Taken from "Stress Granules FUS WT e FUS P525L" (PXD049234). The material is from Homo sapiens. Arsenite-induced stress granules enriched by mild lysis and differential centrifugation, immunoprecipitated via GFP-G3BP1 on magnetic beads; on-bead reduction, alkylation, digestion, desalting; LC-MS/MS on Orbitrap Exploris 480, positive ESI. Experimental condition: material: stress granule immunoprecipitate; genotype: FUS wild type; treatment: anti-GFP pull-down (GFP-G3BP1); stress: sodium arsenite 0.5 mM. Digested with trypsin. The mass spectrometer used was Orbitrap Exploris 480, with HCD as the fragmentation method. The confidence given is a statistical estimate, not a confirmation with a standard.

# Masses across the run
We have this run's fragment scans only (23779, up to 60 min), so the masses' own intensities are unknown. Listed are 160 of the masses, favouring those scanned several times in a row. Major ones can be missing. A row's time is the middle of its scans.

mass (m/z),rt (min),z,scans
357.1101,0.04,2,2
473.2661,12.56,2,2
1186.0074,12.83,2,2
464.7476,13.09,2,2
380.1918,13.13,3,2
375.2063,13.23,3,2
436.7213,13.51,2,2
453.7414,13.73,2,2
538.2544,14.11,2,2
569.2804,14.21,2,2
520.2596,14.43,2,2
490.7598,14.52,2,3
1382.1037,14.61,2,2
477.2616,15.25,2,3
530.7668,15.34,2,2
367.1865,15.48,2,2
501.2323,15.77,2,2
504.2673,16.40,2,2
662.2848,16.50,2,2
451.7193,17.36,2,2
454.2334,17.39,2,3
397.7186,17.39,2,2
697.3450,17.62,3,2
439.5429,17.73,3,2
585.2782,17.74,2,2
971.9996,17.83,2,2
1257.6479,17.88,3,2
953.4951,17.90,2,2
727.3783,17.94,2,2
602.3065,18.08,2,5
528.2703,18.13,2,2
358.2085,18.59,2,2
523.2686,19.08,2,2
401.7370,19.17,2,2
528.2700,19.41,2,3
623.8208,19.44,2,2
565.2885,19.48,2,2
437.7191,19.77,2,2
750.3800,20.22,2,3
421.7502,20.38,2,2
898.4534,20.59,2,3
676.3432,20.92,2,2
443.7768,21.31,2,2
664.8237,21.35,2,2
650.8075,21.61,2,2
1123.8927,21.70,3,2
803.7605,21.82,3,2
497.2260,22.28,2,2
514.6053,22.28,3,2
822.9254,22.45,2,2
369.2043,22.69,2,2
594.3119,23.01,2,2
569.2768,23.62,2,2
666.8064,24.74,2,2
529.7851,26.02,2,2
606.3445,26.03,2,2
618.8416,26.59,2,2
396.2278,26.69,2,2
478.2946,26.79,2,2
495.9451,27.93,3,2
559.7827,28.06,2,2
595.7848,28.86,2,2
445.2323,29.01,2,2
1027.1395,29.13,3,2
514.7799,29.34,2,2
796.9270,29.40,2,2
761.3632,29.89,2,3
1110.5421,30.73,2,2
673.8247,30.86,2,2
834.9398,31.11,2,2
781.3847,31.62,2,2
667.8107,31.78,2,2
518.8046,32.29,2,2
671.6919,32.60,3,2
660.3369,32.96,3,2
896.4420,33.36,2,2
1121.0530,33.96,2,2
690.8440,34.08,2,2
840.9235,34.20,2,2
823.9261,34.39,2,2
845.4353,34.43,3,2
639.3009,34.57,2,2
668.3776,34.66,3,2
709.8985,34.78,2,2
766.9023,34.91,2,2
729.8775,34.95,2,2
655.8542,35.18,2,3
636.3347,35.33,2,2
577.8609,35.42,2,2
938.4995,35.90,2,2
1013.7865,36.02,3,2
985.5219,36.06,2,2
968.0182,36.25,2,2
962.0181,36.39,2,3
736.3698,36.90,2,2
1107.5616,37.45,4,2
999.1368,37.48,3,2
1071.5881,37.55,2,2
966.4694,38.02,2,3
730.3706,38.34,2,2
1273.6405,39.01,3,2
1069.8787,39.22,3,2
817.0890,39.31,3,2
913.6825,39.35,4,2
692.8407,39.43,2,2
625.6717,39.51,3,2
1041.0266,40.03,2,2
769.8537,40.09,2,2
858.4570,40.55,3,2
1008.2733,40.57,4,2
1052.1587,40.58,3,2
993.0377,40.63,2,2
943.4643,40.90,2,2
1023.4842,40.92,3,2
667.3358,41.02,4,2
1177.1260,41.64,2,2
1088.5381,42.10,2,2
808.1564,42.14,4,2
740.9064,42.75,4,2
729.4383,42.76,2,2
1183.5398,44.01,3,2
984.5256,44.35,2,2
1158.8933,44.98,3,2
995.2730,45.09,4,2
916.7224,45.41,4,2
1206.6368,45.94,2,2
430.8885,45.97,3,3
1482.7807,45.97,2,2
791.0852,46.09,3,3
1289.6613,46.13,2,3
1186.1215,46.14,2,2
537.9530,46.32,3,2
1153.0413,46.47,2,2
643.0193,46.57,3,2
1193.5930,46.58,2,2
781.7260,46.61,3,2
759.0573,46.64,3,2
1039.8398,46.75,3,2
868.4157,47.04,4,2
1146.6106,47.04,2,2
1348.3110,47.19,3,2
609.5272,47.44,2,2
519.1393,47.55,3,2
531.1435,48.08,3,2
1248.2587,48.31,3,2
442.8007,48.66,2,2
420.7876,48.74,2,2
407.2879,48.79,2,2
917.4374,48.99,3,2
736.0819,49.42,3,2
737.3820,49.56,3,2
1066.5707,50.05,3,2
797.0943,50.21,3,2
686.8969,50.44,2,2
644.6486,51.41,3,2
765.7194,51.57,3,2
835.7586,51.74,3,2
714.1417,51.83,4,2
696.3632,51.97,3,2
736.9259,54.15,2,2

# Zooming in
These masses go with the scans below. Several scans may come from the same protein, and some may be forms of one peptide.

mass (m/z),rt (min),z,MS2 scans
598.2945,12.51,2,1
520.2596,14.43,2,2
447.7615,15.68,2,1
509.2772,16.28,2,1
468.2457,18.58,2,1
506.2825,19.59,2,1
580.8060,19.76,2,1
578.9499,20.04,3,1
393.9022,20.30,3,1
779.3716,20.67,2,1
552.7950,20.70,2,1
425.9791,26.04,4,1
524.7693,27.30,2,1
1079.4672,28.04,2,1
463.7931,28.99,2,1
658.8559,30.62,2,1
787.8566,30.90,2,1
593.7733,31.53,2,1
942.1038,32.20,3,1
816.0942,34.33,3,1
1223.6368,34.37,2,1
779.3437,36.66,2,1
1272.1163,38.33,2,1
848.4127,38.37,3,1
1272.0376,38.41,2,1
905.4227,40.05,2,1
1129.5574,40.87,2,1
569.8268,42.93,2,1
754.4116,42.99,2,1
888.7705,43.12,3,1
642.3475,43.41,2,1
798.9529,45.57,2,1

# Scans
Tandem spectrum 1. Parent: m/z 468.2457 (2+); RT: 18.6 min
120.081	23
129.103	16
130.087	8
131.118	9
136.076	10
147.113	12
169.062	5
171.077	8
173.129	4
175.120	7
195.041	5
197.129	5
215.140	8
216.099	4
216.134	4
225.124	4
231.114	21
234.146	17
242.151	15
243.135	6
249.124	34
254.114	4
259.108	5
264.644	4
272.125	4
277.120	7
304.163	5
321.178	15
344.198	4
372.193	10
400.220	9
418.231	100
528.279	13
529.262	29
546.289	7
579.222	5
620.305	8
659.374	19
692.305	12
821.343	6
First choice: EFLQPSSK
Estimated confidence: 0.99
Could also be: n/a
Source protein: Centrosomal protein of 192 kDa (CEP192, Q8TEP8)
Fragment matches:
- 418.231: y4
- 249.124: a2
- 529.262: y5-NH3
- 120.081: imm. F
- 659.374: y6
- 234.146: y2
- 129.103: y1-H2O
- 321.178: y3
- 242.151: LQ internal
- 528.279: y5-H2O
- 147.113: y1
- 372.193: b3-H2O
- 400.220: y4-H2O
- 130.087: y1-NH3
- 277.120: b2
- 546.289: y5
- 259.108: b2-H2O
- 264.644: y5-H2O++
- 254.114: PSS-H2O internal
- 216.134: y2-H2O
- 272.125: PSS internal

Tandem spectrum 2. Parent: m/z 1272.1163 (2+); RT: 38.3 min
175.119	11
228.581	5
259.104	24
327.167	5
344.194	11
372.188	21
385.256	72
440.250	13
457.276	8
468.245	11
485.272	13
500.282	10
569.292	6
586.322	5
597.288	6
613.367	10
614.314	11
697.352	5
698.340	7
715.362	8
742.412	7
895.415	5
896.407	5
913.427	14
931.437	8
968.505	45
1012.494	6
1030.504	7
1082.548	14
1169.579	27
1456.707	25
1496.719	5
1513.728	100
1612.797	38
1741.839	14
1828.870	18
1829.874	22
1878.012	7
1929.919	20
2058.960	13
First choice: SGNLLETSEVGWTSNPEELDPIR
Estimated confidence: 0.99
Could also be: n/a
Source protein: Centrosomal protein of 192 kDa (CEP192, Q8TEP8)
Fragment matches:
- 1513.728: y13
- 385.256: y3
- 968.505: y8
- 1612.797: y14
- 1169.579: y10
- 1456.707: y12
- 259.104: b3
- 1829.874: y16 isotope
- 372.188: b4
- 1929.919: y17
- 1828.870: y16
- 1082.548: y9
- 913.427: b9-H2O
- 1741.839: y15
- 2058.960: y18
- 485.272: b5
- 344.194: a4
- 614.314: b6
- 175.119: y1
- 468.245: b5-NH3
- 500.282: y4
- 613.367: y5
- 715.362: b7
- 931.437: b9
- 457.276: a5
- 1030.504: b10
- 742.412: y6
- 698.340: b7-NH3
- 597.288: b6-NH3
- 1012.494: b10-H2O
- 697.352: b7-H2O
- 586.322: a6

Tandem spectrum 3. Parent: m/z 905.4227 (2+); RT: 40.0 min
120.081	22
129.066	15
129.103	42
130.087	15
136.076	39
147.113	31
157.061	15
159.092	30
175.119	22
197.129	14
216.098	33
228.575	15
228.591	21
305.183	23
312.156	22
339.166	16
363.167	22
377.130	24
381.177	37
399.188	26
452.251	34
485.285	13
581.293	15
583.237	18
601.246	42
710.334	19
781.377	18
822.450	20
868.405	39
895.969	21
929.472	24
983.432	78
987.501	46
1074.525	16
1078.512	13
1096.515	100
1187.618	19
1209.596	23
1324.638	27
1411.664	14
First choice: [Gln->pyro-Glu]-QISSSDILDSAEEFSAK
Estimated confidence: 0.99
Could also be: n/a
Source protein: Centrosomal protein of 192 kDa (CEP192, Q8TEP8)
Fragment matches:
- 1096.515: y10
- 983.432: y9
- 601.246: b6
- 129.103: y1-H2O
- 868.405: y8
- 381.177: b4-H2O
- 452.251: y4
- 147.113: y1
- 1324.638: y12
- 399.188: b4
- 377.130: SSSD internal
- 305.183: y3
- 1209.596: y11
- 312.156: b3
- 120.081: imm. F
- 710.334: y6
- 781.377: y7
- 583.237: b6-H2O
- 130.087: y1-NH3
- 581.293: y5
- 1411.664: y13
- 197.129: a2
- 1078.512: y10-H2O

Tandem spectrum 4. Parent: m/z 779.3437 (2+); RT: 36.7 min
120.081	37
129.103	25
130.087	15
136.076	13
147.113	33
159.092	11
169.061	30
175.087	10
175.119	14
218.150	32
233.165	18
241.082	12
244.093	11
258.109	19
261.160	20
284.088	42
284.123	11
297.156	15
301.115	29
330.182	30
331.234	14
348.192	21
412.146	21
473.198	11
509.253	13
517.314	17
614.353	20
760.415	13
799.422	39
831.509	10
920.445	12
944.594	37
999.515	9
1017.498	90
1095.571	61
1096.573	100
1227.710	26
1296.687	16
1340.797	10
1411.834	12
First choice: AN[Ammonia-loss]DQEPC[Carbamidomethyl]GWWLAK
Estimated confidence: 0.60
Could also be: ANDQ[Ammonia-loss]EPC[Carbamidomethyl]GWWLAK (confidence 0.10)
Localization is not certain.
Source protein: RNA-binding protein FXR1 (FXR1, P51114), if the peptide is right
Fragment matches (best match):
- 1017.498: y8
- 284.088: b3
- 147.113: y1
- 218.150: y2
- 169.061: b2
- 129.103: y1-H2O
- 412.146: b4
- 517.314: y4
- 130.087: y1-NH3
- 331.234: y3
- 760.415: y6
- 509.253: y8++
- 920.445: y7
- 159.092: imm. W

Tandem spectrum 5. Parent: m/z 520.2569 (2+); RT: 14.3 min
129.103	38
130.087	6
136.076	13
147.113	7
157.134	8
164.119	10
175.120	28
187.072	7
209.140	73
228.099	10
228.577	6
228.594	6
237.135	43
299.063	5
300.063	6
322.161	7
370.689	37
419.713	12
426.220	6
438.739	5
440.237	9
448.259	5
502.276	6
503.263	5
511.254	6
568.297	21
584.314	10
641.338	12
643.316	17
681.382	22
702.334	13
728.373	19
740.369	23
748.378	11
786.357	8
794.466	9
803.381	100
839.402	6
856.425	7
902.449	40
First choice: HVTFENHR
Estimated confidence: 0.99
Could also be: n/a
Source protein: Centrosomal protein of 192 kDa (CEP192, Q8TEP8)
Fragment matches:
- 803.381: y6
- 209.140: a2
- 237.135: b2
- 902.449: y7
- 175.120: y1
- 702.334: y5
- 786.357: y6-NH3
- 511.254: prec-H2O++
- 426.220: y3
Probably co-isolated: ALQSGPPQSR [z=2] - y5 584.314, y6 641.338, y7 728.373, y8 856.425

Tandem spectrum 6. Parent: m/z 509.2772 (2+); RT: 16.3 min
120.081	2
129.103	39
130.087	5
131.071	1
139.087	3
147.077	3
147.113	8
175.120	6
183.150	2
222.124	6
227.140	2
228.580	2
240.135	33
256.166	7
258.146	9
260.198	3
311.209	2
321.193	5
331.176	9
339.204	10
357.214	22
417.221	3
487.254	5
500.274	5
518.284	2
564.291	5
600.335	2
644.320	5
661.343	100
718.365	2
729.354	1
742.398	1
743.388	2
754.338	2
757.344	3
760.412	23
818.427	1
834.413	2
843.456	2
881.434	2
First choice: EKVPFQNR
Estimated confidence: 0.99
Could also be: n/a
Source protein: Centrosomal protein of 192 kDa (CEP192, Q8TEP8)
Fragment matches:
- 661.343: y5
- 240.135: b2-H2O
- 760.412: y6
- 357.214: b3
- 339.204: b3-H2O
- 258.146: b2
- 331.176: y5++
- 175.120: y1
- 500.274: prec-H2O++
- 644.320: y5-NH3
- 564.291: y4
- 417.221: y3
- 743.388: y6-NH3
- 120.081: imm. F

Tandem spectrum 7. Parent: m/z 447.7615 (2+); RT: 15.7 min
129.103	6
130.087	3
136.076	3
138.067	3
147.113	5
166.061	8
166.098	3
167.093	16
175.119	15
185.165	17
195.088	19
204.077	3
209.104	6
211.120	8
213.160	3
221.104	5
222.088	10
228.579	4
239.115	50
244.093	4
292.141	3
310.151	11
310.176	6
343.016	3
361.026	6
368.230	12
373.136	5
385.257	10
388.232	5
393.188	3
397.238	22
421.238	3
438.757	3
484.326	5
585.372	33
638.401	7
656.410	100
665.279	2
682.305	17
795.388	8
First choice: THATVPIR
Estimated confidence: 0.99
Could also be: n/a
Source protein: Centrosomal protein of 192 kDa (CEP192, Q8TEP8)
Fragment matches:
- 656.410: y6
- 239.115: b2
- 585.372: y5
- 397.238: y7++
- 175.119: y1
- 368.230: y3-NH3
- 310.151: b3
- 385.257: y3
- 211.120: a2
- 638.401: y6-H2O
- 209.104: HA internal
- 388.232: y7-H2O++
- 484.326: y4
- 221.104: b2-H2O
- 393.188: b4-H2O
- 438.757: prec-H2O++
- 292.141: b3-H2O

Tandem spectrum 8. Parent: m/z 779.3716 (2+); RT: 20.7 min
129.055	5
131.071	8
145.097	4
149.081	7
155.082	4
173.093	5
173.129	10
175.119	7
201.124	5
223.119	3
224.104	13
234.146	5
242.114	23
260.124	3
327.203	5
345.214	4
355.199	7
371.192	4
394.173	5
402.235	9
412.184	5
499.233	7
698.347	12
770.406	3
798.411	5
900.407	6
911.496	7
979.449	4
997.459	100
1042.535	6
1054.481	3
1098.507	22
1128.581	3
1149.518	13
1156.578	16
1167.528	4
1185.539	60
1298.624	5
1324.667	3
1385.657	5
First choice: ATSISTPSDSYSSVR
Estimated confidence: 0.99
Could also be: n/a
Source protein: Centrosomal protein of 192 kDa (CEP192, Q8TEP8)
Fragment matches:
- 997.459: y9
- 1185.539: y11
- 242.114: b3-H2O
- 1098.507: y10
- 698.347: y6
- 173.129: SI-CO internal
- 499.233: y9++
- 355.199: b4-H2O
- 175.119: y1
- 900.407: y8
- 1385.657: y13
- 201.124: SI internal
- 173.093: b2
- 1298.624: y12
- 155.082: b2-H2O
- 145.097: a2
- 1167.528: y11-H2O
- 979.449: y9-H2O
- 260.124: b3

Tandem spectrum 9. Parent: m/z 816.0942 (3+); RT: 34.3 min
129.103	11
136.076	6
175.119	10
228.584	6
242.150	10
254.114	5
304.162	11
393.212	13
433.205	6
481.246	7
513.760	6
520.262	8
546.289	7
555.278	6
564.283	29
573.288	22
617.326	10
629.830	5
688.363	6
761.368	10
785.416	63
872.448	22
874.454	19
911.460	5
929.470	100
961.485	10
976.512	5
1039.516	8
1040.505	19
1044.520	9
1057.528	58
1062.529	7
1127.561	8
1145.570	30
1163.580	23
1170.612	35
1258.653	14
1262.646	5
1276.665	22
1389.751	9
First choice: KSDITSELSTTIIQGSPAALEER
Estimated confidence: 0.99
Could also be: n/a
Source protein: Centrosomal protein of 192 kDa (CEP192, Q8TEP8)
Fragment matches:
- 929.470: y9
- 785.416: y7
- 1057.528: y10
- 1170.612: y11
- 1145.570: b11-H2O
- 1163.580: b11
- 872.448: y8
- 1276.665: b12
- 573.288: b11-H2O++
- 1040.505: y10-NH3
- 874.454: b8
- 1258.653: b12-H2O
- 393.212: y7++
- 304.162: y2
- 761.368: b7
- 175.119: y1
- 617.326: y5
- 961.485: b9
- 242.150: IQ internal
- 1389.751: b13
- 1044.520: b10-H2O
- 520.262: y10-H2O++
- 1039.516: y10-H2O
- 481.246: b9++
- 546.289: y4
- 1062.529: b10
- 433.205: y3
- 688.363: y6
- 629.830: b12-H2O++
- 911.460: y9-H2O

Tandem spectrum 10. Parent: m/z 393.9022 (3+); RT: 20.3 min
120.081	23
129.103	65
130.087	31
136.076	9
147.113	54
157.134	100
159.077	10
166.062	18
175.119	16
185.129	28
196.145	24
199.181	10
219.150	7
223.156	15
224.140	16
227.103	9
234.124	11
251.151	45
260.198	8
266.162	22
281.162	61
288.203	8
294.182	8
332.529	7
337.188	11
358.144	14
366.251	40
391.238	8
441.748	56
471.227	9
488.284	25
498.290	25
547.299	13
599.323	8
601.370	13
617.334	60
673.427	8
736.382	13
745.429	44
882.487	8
First choice: ALLHKPEMIK
Estimated confidence: 0.99
Could also be: n/a
Source protein: Centrosomal protein of 192 kDa (CEP192, Q8TEP8)
Fragment matches:
- 157.134: a2
- 129.103: y1-H2O
- 617.334: y5
- 441.748: y7++
- 147.113: y1
- 251.151: LH internal
- 745.429: y6
- 130.087: y1-NH3
- 185.129: b2
- 498.290: y8++
- 266.162: HK internal
- 223.156: LH-CO internal
- 358.144: PEM internal
- 227.103: PE internal
- 471.227: PEMI internal
- 599.323: y5-H2O
- 882.487: y7
- 391.238: y3
- 260.198: y2
- 332.529: y8+++

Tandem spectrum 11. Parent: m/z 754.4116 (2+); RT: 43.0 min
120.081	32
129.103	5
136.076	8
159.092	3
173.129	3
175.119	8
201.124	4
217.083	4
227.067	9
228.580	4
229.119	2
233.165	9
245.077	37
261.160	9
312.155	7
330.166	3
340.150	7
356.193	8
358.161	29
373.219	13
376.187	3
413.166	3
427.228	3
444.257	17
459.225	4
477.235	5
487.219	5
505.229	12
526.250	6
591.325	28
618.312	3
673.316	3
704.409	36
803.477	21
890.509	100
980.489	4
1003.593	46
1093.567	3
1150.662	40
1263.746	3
First choice: EDIFISVLFAPTR
Estimated confidence: 0.99
Could also be: n/a
Source protein: Centrosomal protein of 192 kDa (CEP192, Q8TEP8)
Fragment matches:
- 890.509: y8
- 1003.593: y9
- 1150.662: y10
- 245.077: b2
- 704.409: y6
- 120.081: imm. F
- 358.161: b3
- 591.325: y5
- 803.477: y7
- 444.257: y4
- 373.219: y3
- 505.229: b4
- 261.160: IF internal
- 233.165: IF-CO internal
- 227.067: b2-H2O
- 356.193: y3-NH3
- 175.119: y1
- 340.150: b3-H2O
- 487.219: b4-H2O
- 477.235: a4
- 201.124: IS internal
- 217.083: a2
- 1263.746: y11
- 618.312: b5
- 376.187: DIF internal
- 427.228: y4-NH3
- 330.166: a3
- 173.129: IS-CO internal
- 229.119: DI internal

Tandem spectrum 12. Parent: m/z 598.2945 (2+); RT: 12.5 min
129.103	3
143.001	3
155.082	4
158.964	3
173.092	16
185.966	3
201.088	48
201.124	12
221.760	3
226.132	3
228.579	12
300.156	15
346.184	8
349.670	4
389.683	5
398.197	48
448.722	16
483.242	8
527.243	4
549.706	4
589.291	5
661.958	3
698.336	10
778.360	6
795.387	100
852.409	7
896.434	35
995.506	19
First choice: AEVTPSQHGNR
Estimated confidence: 0.99
Could also be: n/a
Source protein: Kelch-like ECH-associated protein 1 (KEAP1, Q14145)
Fragment matches:
- 795.387: y7
- 398.197: y7++
- 201.088: b2
- 896.434: y8
- 995.506: y9
- 448.722: y8++
- 173.092: a2
- 300.156: b3
- 201.124: VT internal
- 698.336: y6
- 483.242: y4
- 346.184: y3
- 778.360: y7-NH3
- 589.291: prec-H2O++
- 389.683: y7-NH3++
- 349.670: y6++

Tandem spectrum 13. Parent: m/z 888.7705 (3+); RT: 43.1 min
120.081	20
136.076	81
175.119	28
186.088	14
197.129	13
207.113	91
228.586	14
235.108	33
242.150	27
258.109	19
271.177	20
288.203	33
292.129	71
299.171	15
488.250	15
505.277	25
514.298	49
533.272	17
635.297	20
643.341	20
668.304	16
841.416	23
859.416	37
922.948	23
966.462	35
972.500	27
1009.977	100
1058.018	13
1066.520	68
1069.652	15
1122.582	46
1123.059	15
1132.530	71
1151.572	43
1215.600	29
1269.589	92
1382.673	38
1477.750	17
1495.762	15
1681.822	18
First choice: AYGAGLLSSYGELLHC[Carbamidomethyl]LSEEPEIR
Estimated confidence: 0.99
Could also be: n/a
Source protein: Tyrosine 3-monooxygenase (TH, P07101)
Fragment matches:
- 1009.977: y17++
- 1269.589: y10
- 207.113: a2
- 136.076: imm. Y
- 1132.530: y9
- 292.129: b3
- 1066.520: y18++
- 514.298: y4
- 1151.572: y20++
- 1382.673: y11
- 859.416: y7
- 966.462: y16++
- 288.203: y2
- 235.108: b2
- 1215.600: y22++
- 175.119: y1
- 242.150: AGL internal
- 972.500: y8
- 505.277: a6
- 841.416: y14++
- 922.948: y15++
- 635.297: y10++
- 271.177: y2-NH3
- 643.341: y5
- 1681.822: y14
- 1477.750: y12-H2O
- 533.272: b6
- 299.171: GAGL internal
- 1495.762: y12
- 1123.059: y19++
- 186.088: GAG internal

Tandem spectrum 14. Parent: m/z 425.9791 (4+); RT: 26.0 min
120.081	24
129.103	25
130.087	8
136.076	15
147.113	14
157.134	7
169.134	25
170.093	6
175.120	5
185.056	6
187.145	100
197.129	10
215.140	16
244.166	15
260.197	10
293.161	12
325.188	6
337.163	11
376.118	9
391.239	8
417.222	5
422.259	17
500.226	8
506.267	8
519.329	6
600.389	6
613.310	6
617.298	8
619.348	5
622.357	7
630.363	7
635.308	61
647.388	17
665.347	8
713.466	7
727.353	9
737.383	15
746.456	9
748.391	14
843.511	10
First choice: AQHYINMPVQFKPK
Estimated confidence: 0.99
Could also be: n/a
Source protein: Centrosomal protein of 192 kDa (CEP192, Q8TEP8)
Fragment matches:
- 129.103: y1-H2O
- 120.081: imm. F
- 422.259: y7++
- 647.388: y5
- 136.076: imm. Y
- 244.166: y2
- 147.113: y1
- 337.163: b3
- 843.511: y7
- 727.353: b6
- 746.456: y6
- 500.226: b4
- 130.087: y1-NH3
- 630.363: y5-NH3
- 325.188: PVQ internal
- 519.329: y4
- 613.310: b5
Probably co-isolated: TLEDMLK [z=2] - b2 215.140, y2 260.197, y3 391.239, y4 506.267, y5 635.308, y6 748.391

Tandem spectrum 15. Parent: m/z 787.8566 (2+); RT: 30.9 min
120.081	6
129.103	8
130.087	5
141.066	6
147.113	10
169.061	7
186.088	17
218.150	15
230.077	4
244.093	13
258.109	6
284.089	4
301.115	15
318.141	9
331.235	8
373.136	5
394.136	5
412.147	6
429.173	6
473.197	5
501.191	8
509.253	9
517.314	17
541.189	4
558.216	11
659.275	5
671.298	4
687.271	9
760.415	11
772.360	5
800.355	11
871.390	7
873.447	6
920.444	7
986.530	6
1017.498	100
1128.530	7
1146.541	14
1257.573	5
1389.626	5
First choice: ANDQEPC[Carbamidomethyl]GWWLAK
Estimated confidence: 0.99
Could also be: n/a
Source protein: RNA-binding protein FXR1 (FXR1, P51114)
Fragment matches:
- 1017.498: y8
- 517.314: y4
- 186.088: b2
- 301.115: b3
- 218.150: y2
- 1146.541: y9
- 244.093: DQ internal
- 558.216: b5
- 760.415: y6
- 800.355: PC[Carbamidomethyl]GWWL internal
- 147.113: y1
- 509.253: y8++
- 687.271: PC[Carbamidomethyl]GWW internal
- 331.235: y3
- 129.103: y1-H2O
- 501.191: PC[Carbamidomethyl]GW internal
- 169.061: b2-NH3
- 920.444: y7
- 1128.530: y9-H2O
- 258.109: QE internal
- 429.173: b4
- 412.147: b4-NH3
- 130.087: y1-NH3
- 373.136: DQE internal
- 1389.626: y11
- 1257.573: y10-NH3
- 284.089: b3-NH3
- 230.077: ND internal
- 541.189: b5-NH3

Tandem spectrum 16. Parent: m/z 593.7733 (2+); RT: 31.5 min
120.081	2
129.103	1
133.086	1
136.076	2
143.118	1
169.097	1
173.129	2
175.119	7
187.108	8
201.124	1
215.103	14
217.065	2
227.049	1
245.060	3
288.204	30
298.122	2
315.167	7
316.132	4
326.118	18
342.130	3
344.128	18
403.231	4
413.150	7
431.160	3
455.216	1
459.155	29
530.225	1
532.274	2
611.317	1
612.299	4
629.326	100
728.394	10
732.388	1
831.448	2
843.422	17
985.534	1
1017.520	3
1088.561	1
First choice: C[Pyro-carbamidomethyl]TVDVPEDLR
Estimated confidence: 0.75
Could also be: n/a
Source protein: RNA-binding protein FXR1 (FXR1, P51114), if the peptide is right
Fragment matches:
- 629.326: y5
- 288.204: y2
- 459.155: b4
- 326.118: b3-H2O
- 344.128: b3
- 843.422: y7
- 215.103: VD internal
- 728.394: y6
- 187.108: VD-CO internal
- 315.167: y5++
- 175.119: y1
- 316.132: a3
- 612.299: y5-NH3
- 403.231: y3
- 342.130: PED internal
- 431.160: a4
- 245.060: b2
- 532.274: y4
- 217.065: a2
- 173.129: TV-CO internal
- 611.317: y5-H2O
- 201.124: TV internal
- 227.049: b2-H2O
- 455.216: PEDL internal

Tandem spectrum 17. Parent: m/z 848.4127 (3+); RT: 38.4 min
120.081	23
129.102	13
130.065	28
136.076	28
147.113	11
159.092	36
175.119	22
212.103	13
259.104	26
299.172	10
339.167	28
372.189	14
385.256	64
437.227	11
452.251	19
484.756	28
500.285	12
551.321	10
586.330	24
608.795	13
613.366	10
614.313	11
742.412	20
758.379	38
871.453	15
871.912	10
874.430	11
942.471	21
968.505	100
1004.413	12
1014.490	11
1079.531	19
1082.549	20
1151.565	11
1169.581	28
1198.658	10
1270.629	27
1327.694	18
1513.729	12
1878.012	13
The same neutral mass as scan 2, in a different charge state and at about the same time. Shared peaks include that scan's y3, y4, y5, y6, y8, y9, y10 and y13.
First choice: SGNLLETSEVGWTSNPEELDPIR
Estimated confidence: 0.99
Could also be: n/a
Source protein: Centrosomal protein of 192 kDa (CEP192, Q8TEP8)
Fragment matches:
- 968.505: y8
- 385.256: y3
- 159.092: imm. W
- 1169.581: y10
- 484.756: y8++
- 1270.629: y11
- 259.104: b3
- 175.119: y1
- 742.412: y6
- 1082.549: y9
- 871.453: y7
- 372.189: b4
- 212.103: NP internal
- 500.285: y4
- 1513.729: y13
- 614.313: b6
- 1151.565: y10-H2O
- 613.366: y5

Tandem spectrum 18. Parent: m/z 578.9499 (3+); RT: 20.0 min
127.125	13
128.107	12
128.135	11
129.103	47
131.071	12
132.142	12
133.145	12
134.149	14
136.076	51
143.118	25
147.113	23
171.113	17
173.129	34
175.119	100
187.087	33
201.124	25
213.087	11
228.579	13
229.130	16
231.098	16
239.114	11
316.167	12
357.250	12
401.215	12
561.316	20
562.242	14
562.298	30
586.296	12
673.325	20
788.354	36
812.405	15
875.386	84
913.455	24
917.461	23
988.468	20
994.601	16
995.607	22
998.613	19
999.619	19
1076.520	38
First choice: VTEETVYTC[Carbamidomethyl]TGHPLK
Estimated confidence: 0.90
Could also be: n/a
Source protein: Replication factor C subunit 5 (RFC5, P40937)
Fragment matches:
- 136.076: imm. Y
- 129.103: y1-H2O
- 1076.520: y9
- 173.129: a2
- 201.124: b2
- 913.455: y8
- 147.113: y1
- 812.405: y7
- 357.250: y3

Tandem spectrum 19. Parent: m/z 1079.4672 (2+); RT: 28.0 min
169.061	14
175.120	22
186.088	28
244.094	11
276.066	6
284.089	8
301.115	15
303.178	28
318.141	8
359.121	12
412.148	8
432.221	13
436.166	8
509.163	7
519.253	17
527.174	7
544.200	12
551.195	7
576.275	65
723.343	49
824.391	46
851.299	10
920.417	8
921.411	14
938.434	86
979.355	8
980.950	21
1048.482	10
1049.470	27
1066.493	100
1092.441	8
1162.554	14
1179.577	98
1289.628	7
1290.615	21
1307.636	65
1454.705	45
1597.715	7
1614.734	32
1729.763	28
First choice: GQDQDC[Carbamidomethyl]FQLQNTFGSEQR
Estimated confidence: 0.99
Could also be: n/a
Source protein: Centrosomal protein of 192 kDa (CEP192, Q8TEP8)
Fragment matches:
- 1066.493: y9
- 1179.577: y10
- 938.434: y8
- 1307.636: y11
- 576.275: y5
- 723.343: y6
- 824.391: y7
- 1454.705: y12
- 1614.734: y13
- 186.088: b2
- 1729.763: y14
- 303.178: y2
- 1049.470: y9-NH3
- 175.120: y1
- 1290.615: y11-NH3
- 519.253: y4
- 301.115: b3
- 169.061: b2-NH3
- 921.411: y8-NH3
- 1162.554: y10-NH3
- 432.221: y3
- 544.200: b5
- 359.121: DQD internal
- 244.094: QD internal
- 1048.482: y9-H2O
- 851.299: b7
- 1092.441: b9
- 436.166: C[Carbamidomethyl]FQ internal
- 979.355: b8
- 920.417: y8-H2O
- 412.148: b4-NH3
- 284.089: b3-NH3
- 1289.628: y11-H2O
- 1597.715: y13-NH3
- 527.174: b5-NH3
- 551.195: QDC[Carbamidomethyl]F internal
- 276.066: DC[Carbamidomethyl] internal

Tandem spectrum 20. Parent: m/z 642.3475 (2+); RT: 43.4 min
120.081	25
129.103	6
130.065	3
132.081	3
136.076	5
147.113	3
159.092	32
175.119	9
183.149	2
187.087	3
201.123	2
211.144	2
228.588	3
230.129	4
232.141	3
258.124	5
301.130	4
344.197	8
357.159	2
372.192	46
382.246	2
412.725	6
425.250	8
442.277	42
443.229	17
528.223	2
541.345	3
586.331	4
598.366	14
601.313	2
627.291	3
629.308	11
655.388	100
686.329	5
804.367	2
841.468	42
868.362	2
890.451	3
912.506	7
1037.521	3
First choice: [Gln->pyro-Glu]-QFLAWGGVPLGR
Estimated confidence: 0.99
Could also be: n/a
Source protein: Centrosomal protein of 192 kDa (CEP192, Q8TEP8)
Fragment matches:
- 655.388: y7
- 372.192: b3
- 841.468: y8
- 442.277: y4
- 159.092: imm. W
- 120.081: imm. F
- 443.229: b4
- 598.366: y6
- 629.308: b5
- 175.119: y1
- 344.197: a3
- 425.250: y4-NH3
- 912.506: y9
- 412.725: y8-NH3++
- 686.329: b6
- 258.124: AW internal
- 230.129: AW-CO internal
- 301.130: WGG internal
- 541.345: y5
- 232.141: y2
- 601.313: a5
- 183.149: PL-CO internal
- 211.144: PL internal

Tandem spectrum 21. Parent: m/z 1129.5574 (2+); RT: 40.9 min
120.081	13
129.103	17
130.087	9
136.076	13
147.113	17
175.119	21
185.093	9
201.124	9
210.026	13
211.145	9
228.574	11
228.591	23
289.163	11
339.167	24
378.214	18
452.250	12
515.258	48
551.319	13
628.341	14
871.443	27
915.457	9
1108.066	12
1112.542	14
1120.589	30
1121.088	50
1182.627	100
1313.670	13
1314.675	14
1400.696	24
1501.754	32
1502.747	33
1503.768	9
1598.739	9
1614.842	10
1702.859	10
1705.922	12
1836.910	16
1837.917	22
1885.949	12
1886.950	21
First choice: GDLSPSSLTSMPTLGWLPENR
Estimated confidence: 0.99
Could also be: n/a
Source protein: Microtubule organization protein AKNA (AKNA, Q7Z591)
Fragment matches:
- 1182.627: y10
- 515.258: y4
- 1502.747: y13 isotope
- 1501.754: y13
- 871.443: y7
- 1400.696: y12
- 175.119: y1
- 1886.950: y17 isotope
- 628.341: y5
- 1314.675: y11 isotope
- 1313.670: y11
- 1885.949: y17
- 289.163: y2
- 1614.842: y14

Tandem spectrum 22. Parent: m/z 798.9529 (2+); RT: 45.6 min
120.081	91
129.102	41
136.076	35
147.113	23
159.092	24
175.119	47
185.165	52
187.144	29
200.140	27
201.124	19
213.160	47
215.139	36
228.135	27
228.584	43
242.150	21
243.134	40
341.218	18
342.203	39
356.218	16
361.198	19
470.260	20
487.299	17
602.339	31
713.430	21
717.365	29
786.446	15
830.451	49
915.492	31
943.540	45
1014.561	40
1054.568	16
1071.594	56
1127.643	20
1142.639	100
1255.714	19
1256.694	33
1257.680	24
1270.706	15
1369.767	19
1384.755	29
First choice: no peptide assigned

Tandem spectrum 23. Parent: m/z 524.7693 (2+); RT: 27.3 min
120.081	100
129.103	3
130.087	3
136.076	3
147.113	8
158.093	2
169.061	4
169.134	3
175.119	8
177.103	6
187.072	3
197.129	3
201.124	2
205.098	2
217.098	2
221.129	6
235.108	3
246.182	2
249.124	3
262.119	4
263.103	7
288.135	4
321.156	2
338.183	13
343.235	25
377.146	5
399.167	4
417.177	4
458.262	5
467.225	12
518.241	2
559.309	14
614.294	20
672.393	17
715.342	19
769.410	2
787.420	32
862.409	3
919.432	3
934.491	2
First choice: GGFDLTDPVK
Estimated confidence: 0.99
Could also be: n/a
Source protein: Centrosomal protein of 192 kDa (CEP192, Q8TEP8)
Fragment matches:
- 120.081: imm. F
- 787.420: y7
- 343.235: y3
- 672.393: y6
- 559.309: y5
- 147.113: y1
- 263.103: FD internal
- 177.103: GF-CO internal
- 377.146: b4
- 458.262: y4
- 262.119: b3
- 129.103: y1-H2O
- 130.087: y1-NH3
- 169.134: PV-CO internal
- 197.129: PV internal
- 235.108: FD-CO internal
- 769.410: y7-H2O
- 934.491: y8
- 205.098: GF internal
- 246.182: y2
Probably co-isolated: EGFTFEYR [z=2] - y1 175.119, b2 187.072, y2 338.183, y3 467.225, y4 614.294, y5 715.342, y6 862.409, y7 919.432

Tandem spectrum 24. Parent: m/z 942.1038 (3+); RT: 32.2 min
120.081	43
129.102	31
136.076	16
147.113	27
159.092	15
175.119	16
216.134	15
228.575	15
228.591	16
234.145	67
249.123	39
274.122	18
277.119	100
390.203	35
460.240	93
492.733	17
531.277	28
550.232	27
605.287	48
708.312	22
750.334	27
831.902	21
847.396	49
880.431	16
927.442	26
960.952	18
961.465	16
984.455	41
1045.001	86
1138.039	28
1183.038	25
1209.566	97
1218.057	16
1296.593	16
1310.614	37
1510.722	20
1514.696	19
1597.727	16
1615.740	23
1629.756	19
First choice: FELC[Carbamidomethyl]WPAHC[Carbamidomethyl]LTVTPQHGC[Carbamidomethyl]VAPESK
Estimated confidence: 0.99
Could also be: n/a
Source protein: Centrosomal protein of 192 kDa (CEP192, Q8TEP8)
Fragment matches:
- 277.119: b2
- 1209.566: y11
- 460.240: y4
- 1045.001: y19++
- 234.145: y2
- 847.396: y8
- 605.287: y11++
- 120.081: imm. F
- 984.455: y9
- 249.123: a2
- 1310.614: y12
- 390.203: b3
- 129.102: y1-H2O
- 1138.039: y20++
- 531.277: y5
- 550.232: b4
- 147.113: y1
- 1183.038: b20++
- 1615.740: b13
- 708.312: b11++
- 1510.722: y14
- 1514.696: b12
- 274.122: LC[Carbamidomethyl] internal
- 960.952: y17++
- 492.733: y9++
- 1597.727: b13-H2O
- 1218.057: y21++
- 159.092: imm. W
- 216.134: y2-H2O

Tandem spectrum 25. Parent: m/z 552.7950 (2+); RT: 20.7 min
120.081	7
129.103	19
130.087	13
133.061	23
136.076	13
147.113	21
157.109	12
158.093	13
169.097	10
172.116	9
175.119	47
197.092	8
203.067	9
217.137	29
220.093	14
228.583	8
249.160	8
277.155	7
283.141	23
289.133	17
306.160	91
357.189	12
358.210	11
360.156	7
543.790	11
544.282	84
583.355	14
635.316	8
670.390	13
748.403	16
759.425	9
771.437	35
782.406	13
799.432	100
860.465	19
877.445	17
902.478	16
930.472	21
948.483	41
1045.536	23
First choice: RAEILSEMR
Estimated confidence: 0.99
Could also be: n/a
Source protein: 2'-5'-oligoadenylate synthase 3 (OAS3, Q9Y6K5)
Fragment matches:
- 799.432: b7
- 306.160: y2
- 544.282: prec-NH3++
- 175.119: y1
- 948.483: y8
- 771.437: a7
- 930.472: b8
- 289.133: y2-NH3
- 877.445: y7
- 748.403: y6
- 902.478: a8
- 583.355: b5
- 158.093: y1-NH3
- 670.390: b6
- 782.406: b7-NH3
- 357.189: b3
- 157.109: y1-H2O
- 543.790: prec-H2O++
- 635.316: y5

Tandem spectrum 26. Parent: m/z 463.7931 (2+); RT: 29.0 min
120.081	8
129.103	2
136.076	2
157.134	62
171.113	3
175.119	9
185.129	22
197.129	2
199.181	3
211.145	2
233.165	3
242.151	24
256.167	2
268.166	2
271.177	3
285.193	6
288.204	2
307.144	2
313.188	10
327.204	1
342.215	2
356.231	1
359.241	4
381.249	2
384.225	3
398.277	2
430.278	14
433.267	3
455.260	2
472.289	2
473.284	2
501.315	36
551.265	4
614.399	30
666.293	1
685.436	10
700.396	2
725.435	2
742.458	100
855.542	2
First choice: ALGALAAALR
Estimated confidence: 0.99
Could also be: n/a
Source protein: 2'-5'-oligoadenylate synthase 3 (OAS3, Q9Y6K5)
Fragment matches:
- 742.458: y8
- 157.134: a2
- 501.315: y5
- 614.399: y6
- 242.151: b3
- 185.129: b2
- 430.278: y4
- 685.436: y7
- 313.188: b4
- 175.119: y1
- 285.193: a4
- 359.241: y3
- 271.177: y2-NH3
- 171.113: LG internal
- 288.204: y2
- 725.435: y8-NH3
- 855.542: y9
- 342.215: y3-NH3
- 256.167: ALA internal
- 327.204: ALAA internal

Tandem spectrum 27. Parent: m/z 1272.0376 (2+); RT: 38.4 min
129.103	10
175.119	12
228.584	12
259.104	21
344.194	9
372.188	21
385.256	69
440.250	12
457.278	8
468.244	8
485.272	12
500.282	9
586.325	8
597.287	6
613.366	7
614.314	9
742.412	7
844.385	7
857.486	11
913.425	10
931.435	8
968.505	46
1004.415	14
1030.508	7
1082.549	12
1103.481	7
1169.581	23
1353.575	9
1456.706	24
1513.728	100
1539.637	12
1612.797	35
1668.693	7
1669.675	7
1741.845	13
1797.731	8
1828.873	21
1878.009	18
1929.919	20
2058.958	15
First choice: IGSMDELEEGESYVC[Carbamidomethyl]SSDNFFK
Estimated confidence: 0.90
Could also be: n/a
Source protein: Neuronal migration protein doublecortin (DCX, O43602)
Fragment matches:
- 1004.415: b9
- 1539.637: b14
- 129.103: y1-H2O
- 1353.575: y11
- 1797.731: y15
- 1668.693: y14
- 844.385: y7
- 1103.481: y9
Probably co-isolated: SGNLLETSEVGWTSNPEELDPIR [z=2] - y1 175.119, b3 259.104, b4 372.188, y3 385.256, b5 485.272, y4 500.282, y5 613.366, b6 614.314, y6 742.412, b9 931.435, y8 968.505, b10 1030.508, y9 1082.549, y10 1169.581, y12 1456.706, y13 1513.728, y14 1612.797, y15 1741.845, y16 1828.873, y17 1929.919, y18 2058.958

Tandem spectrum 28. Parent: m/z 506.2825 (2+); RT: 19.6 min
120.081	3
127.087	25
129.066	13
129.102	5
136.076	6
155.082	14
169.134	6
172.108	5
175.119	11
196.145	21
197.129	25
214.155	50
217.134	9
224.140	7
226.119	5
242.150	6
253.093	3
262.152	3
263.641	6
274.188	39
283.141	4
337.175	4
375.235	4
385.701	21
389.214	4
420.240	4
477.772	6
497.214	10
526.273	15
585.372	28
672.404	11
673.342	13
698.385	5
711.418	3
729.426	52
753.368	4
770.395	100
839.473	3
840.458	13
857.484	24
First choice: GPQGSPLLSR
Estimated confidence: 0.99
Could also be: n/a
Source protein: Centrosomal protein of 192 kDa (CEP192, Q8TEP8)
Fragment matches:
- 729.426: y7
- 585.372: y5
- 127.087: a2
- 857.484: y8
- 155.082: b2
- 840.458: y8-NH3
- 175.119: y1
- 672.404: y6
- 477.772: y9++
- 420.240: y8-H2O++
- 283.141: b3
- 375.235: y3
- 711.418: y7-H2O
- 839.473: y8-H2O
- 262.152: y2
Probably co-isolated: QIPFHDVR [z=2] - b2 242.150, y2 274.188, y3 389.214, y4 526.273, y5 673.342, y6 770.395

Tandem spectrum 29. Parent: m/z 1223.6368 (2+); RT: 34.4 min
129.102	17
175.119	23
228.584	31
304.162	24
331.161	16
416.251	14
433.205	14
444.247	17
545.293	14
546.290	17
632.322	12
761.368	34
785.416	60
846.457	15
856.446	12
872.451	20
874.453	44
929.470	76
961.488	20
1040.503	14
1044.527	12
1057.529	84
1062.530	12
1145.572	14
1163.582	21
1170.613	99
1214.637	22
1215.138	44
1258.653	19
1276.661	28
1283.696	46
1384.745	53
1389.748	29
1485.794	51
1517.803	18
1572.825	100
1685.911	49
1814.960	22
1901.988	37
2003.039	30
The same neutral mass as scan 9, in a different charge state and at about the same time. The peaks in common include scan 9's y2, y3, y4, y7, y8, y9, y10 and y11.
First choice: KSDITSELSTTIIQGSPAALEER
Estimated confidence: 0.99
Could also be: n/a
Source protein: Centrosomal protein of 192 kDa (CEP192, Q8TEP8)
Fragment matches:
- 1572.825: y15
- 1170.613: y11
- 1057.529: y10
- 929.470: y9
- 785.416: y7
- 1384.745: y13
- 1485.794: y14
- 1685.911: y16
- 1283.696: y12
- 1215.138: prec-H2O++ isotope
- 874.453: b8
- 1901.988: y18
- 761.368: b7
- 2003.039: y19
- 1389.748: b13
- 1276.661: b12
- 304.162: y2
- 175.119: y1
- 1214.637: prec-H2O++
- 1814.960: y17
- 1163.582: b11
- 961.488: b9
- 872.451: y8
- 1258.653: b12-H2O
- 1517.803: b14
- 444.247: b4
- 546.290: y4
- 331.161: b3
- 846.457: a8
- 433.205: y3
- 545.293: b5
- 1145.572: b11-H2O
- 1040.503: y10-NH3
- 416.251: a4
- 1044.527: b10-H2O
- 632.322: b6
- 856.446: b8-H2O
- 1062.530: b10

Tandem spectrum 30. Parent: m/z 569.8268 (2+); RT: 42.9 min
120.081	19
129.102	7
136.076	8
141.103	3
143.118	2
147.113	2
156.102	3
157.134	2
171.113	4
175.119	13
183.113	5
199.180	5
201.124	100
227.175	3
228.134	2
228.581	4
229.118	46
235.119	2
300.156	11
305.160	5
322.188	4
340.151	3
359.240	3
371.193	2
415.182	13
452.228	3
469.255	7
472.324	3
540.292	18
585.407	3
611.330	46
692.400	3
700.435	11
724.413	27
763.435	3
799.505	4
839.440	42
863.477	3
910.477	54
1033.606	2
First choice: [Gln->pyro-Glu]-QEVVDLLLAR
Estimated confidence: 0.90
Could also be: n/a
Source protein: Ankyrin repeat and KH domain-containing protein 1 (ANKHD1, Q8IWZ3)
Fragment matches:
- 175.119: y1
- 700.435: y6
- 799.505: y7
- 472.324: y4
- 359.240: y3
- 585.407: y5
- 340.151: b3

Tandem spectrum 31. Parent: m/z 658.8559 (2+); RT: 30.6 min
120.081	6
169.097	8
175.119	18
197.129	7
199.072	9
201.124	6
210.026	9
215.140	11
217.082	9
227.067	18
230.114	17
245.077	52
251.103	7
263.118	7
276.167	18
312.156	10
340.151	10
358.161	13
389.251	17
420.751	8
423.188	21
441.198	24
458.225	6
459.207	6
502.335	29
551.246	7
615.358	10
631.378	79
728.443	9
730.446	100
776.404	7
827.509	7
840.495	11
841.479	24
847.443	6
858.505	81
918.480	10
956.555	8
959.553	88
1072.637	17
First choice: EDLTQVELLTR
Estimated confidence: 0.99
Could also be: n/a
Source protein: Centrosomal protein of 192 kDa (CEP192, Q8TEP8)
Fragment matches:
- 730.446: y6
- 959.553: y8
- 858.505: y7
- 631.378: y5
- 245.077: b2
- 502.335: y4
- 441.198: b4-H2O
- 841.479: y7-NH3
- 175.119: y1
- 276.167: y2
- 227.067: b2-H2O
- 1072.637: y9
- 389.251: y3
- 230.114: TQ internal
- 358.161: b3
- 840.495: y7-H2O
- 215.140: LT internal
- 340.151: b3-H2O
- 217.082: a2
- 420.751: y7-H2O++
- 197.129: LT-H2O internal
- 458.225: DLTQ internal
- 459.207: b4

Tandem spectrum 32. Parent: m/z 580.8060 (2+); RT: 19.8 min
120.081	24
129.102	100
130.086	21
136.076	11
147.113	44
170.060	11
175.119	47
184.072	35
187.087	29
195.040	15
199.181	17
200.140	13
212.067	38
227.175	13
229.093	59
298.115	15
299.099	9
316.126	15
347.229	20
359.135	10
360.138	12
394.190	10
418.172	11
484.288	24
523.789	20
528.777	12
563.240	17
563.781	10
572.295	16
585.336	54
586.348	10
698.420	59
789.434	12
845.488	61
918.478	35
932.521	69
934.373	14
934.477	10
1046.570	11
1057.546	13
First choice: NNSFITHSLK
Estimated confidence: 0.99
Could also be: n/a
Source protein: Centrosomal protein of 192 kDa (CEP192, Q8TEP8)
Fragment matches:
- 129.102: y1-H2O
- 932.521: y8
- 845.488: y7
- 698.420: y6
- 229.093: b2
- 585.336: y5
- 147.113: y1
- 212.067: b2-NH3
- 120.081: imm. F
- 484.288: y4
- 130.086: y1-NH3
- 347.229: y3
- 523.789: y9++
- 572.295: prec-NH3++
- 316.126: b3
- 298.115: b3-H2O
- 1046.570: y9
- 299.099: b3-NH3

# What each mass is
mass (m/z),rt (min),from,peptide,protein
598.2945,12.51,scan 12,AEVTPSQHGNR,KEAP1
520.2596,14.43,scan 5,HVTFENHR,CEP192
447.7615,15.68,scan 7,THATVPIR,CEP192
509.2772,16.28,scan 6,EKVPFQNR,CEP192
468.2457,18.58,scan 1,EFLQPSSK,CEP192
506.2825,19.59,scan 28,GPQGSPLLSR,CEP192
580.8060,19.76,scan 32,NNSFITHSLK,CEP192
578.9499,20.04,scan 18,VTEETVYTC[Carbamidomethyl]TGHPLK,RFC5
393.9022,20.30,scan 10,ALLHKPEMIK,CEP192
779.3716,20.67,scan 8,ATSISTPSDSYSSVR,CEP192
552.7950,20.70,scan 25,RAEILSEMR,OAS3
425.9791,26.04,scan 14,AQHYINMPVQFKPK,CEP192
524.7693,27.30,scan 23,GGFDLTDPVK,CEP192
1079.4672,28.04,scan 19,GQDQDC[Carbamidomethyl]FQLQNTFGSEQR,CEP192
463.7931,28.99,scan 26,ALGALAAALR,OAS3
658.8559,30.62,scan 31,EDLTQVELLTR,CEP192
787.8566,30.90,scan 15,ANDQEPC[Carbamidomethyl]GWWLAK,FXR1
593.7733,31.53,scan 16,C[Pyro-carbamidomethyl]TVDVPEDLR (uncertain),"FXR1, if the peptide is right"
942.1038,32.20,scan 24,FELC[Carbamidomethyl]WPAHC[Carbamidomethyl]LTVTPQHGC[Carbamidomethyl]VAPESK,CEP192
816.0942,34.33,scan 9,KSDITSELSTTIIQGSPAALEER,CEP192
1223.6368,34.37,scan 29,KSDITSELSTTIIQGSPAALEER,CEP192
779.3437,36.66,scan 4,AN[Ammonia-loss]DQEPC[Carbamidomethyl]GWWLAK (uncertain),"FXR1, if the peptide is right"
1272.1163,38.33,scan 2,SGNLLETSEVGWTSNPEELDPIR,CEP192
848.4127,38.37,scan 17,SGNLLETSEVGWTSNPEELDPIR,CEP192
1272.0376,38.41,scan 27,IGSMDELEEGESYVC[Carbamidomethyl]SSDNFFK,DCX
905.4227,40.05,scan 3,[Gln->pyro-Glu]-QISSSDILDSAEEFSAK,CEP192
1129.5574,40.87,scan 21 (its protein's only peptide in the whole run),GDLSPSSLTSMPTLGWLPENR,AKNA (rests on one peptide)
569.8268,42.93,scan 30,[Gln->pyro-Glu]-QEVVDLLLAR,ANKHD1
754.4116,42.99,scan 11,EDIFISVLFAPTR,CEP192
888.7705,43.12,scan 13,AYGAGLLSSYGELLHC[Carbamidomethyl]LSEEPEIR,TH
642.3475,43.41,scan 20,[Gln->pyro-Glu]-QFLAWGGVPLGR,CEP192
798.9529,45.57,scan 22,unknown,-

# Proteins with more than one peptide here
- Scans 1, 2, 3, 5, 6, 7, 8, 9, 10, 11, 14, 17, 19, 20, 23, 24, 28, 29, 31 and 32: 18 peptides of Centrosomal protein of 192 kDa (CEP192, Q8TEP8). These scans cover residues 382-391, 897-911, 949-956, 1063-1085, 1092-1099, 1144-1166, 1526-1533, 1603-1619, 1770-1781, 1806-1823, 1836-1848, 1999-2008, 2071-2078, 2106-2115, 2165-2188, 2230-2240, 2465-2474 and 2493-2506 of its 2537 residues.
- Scans 25 and 26: 2 peptides of 2'-5'-oligoadenylate synthase 3 (OAS3, Q9Y6K5). These scans cover residues 32-41 and 94-102 of its 1087 residues.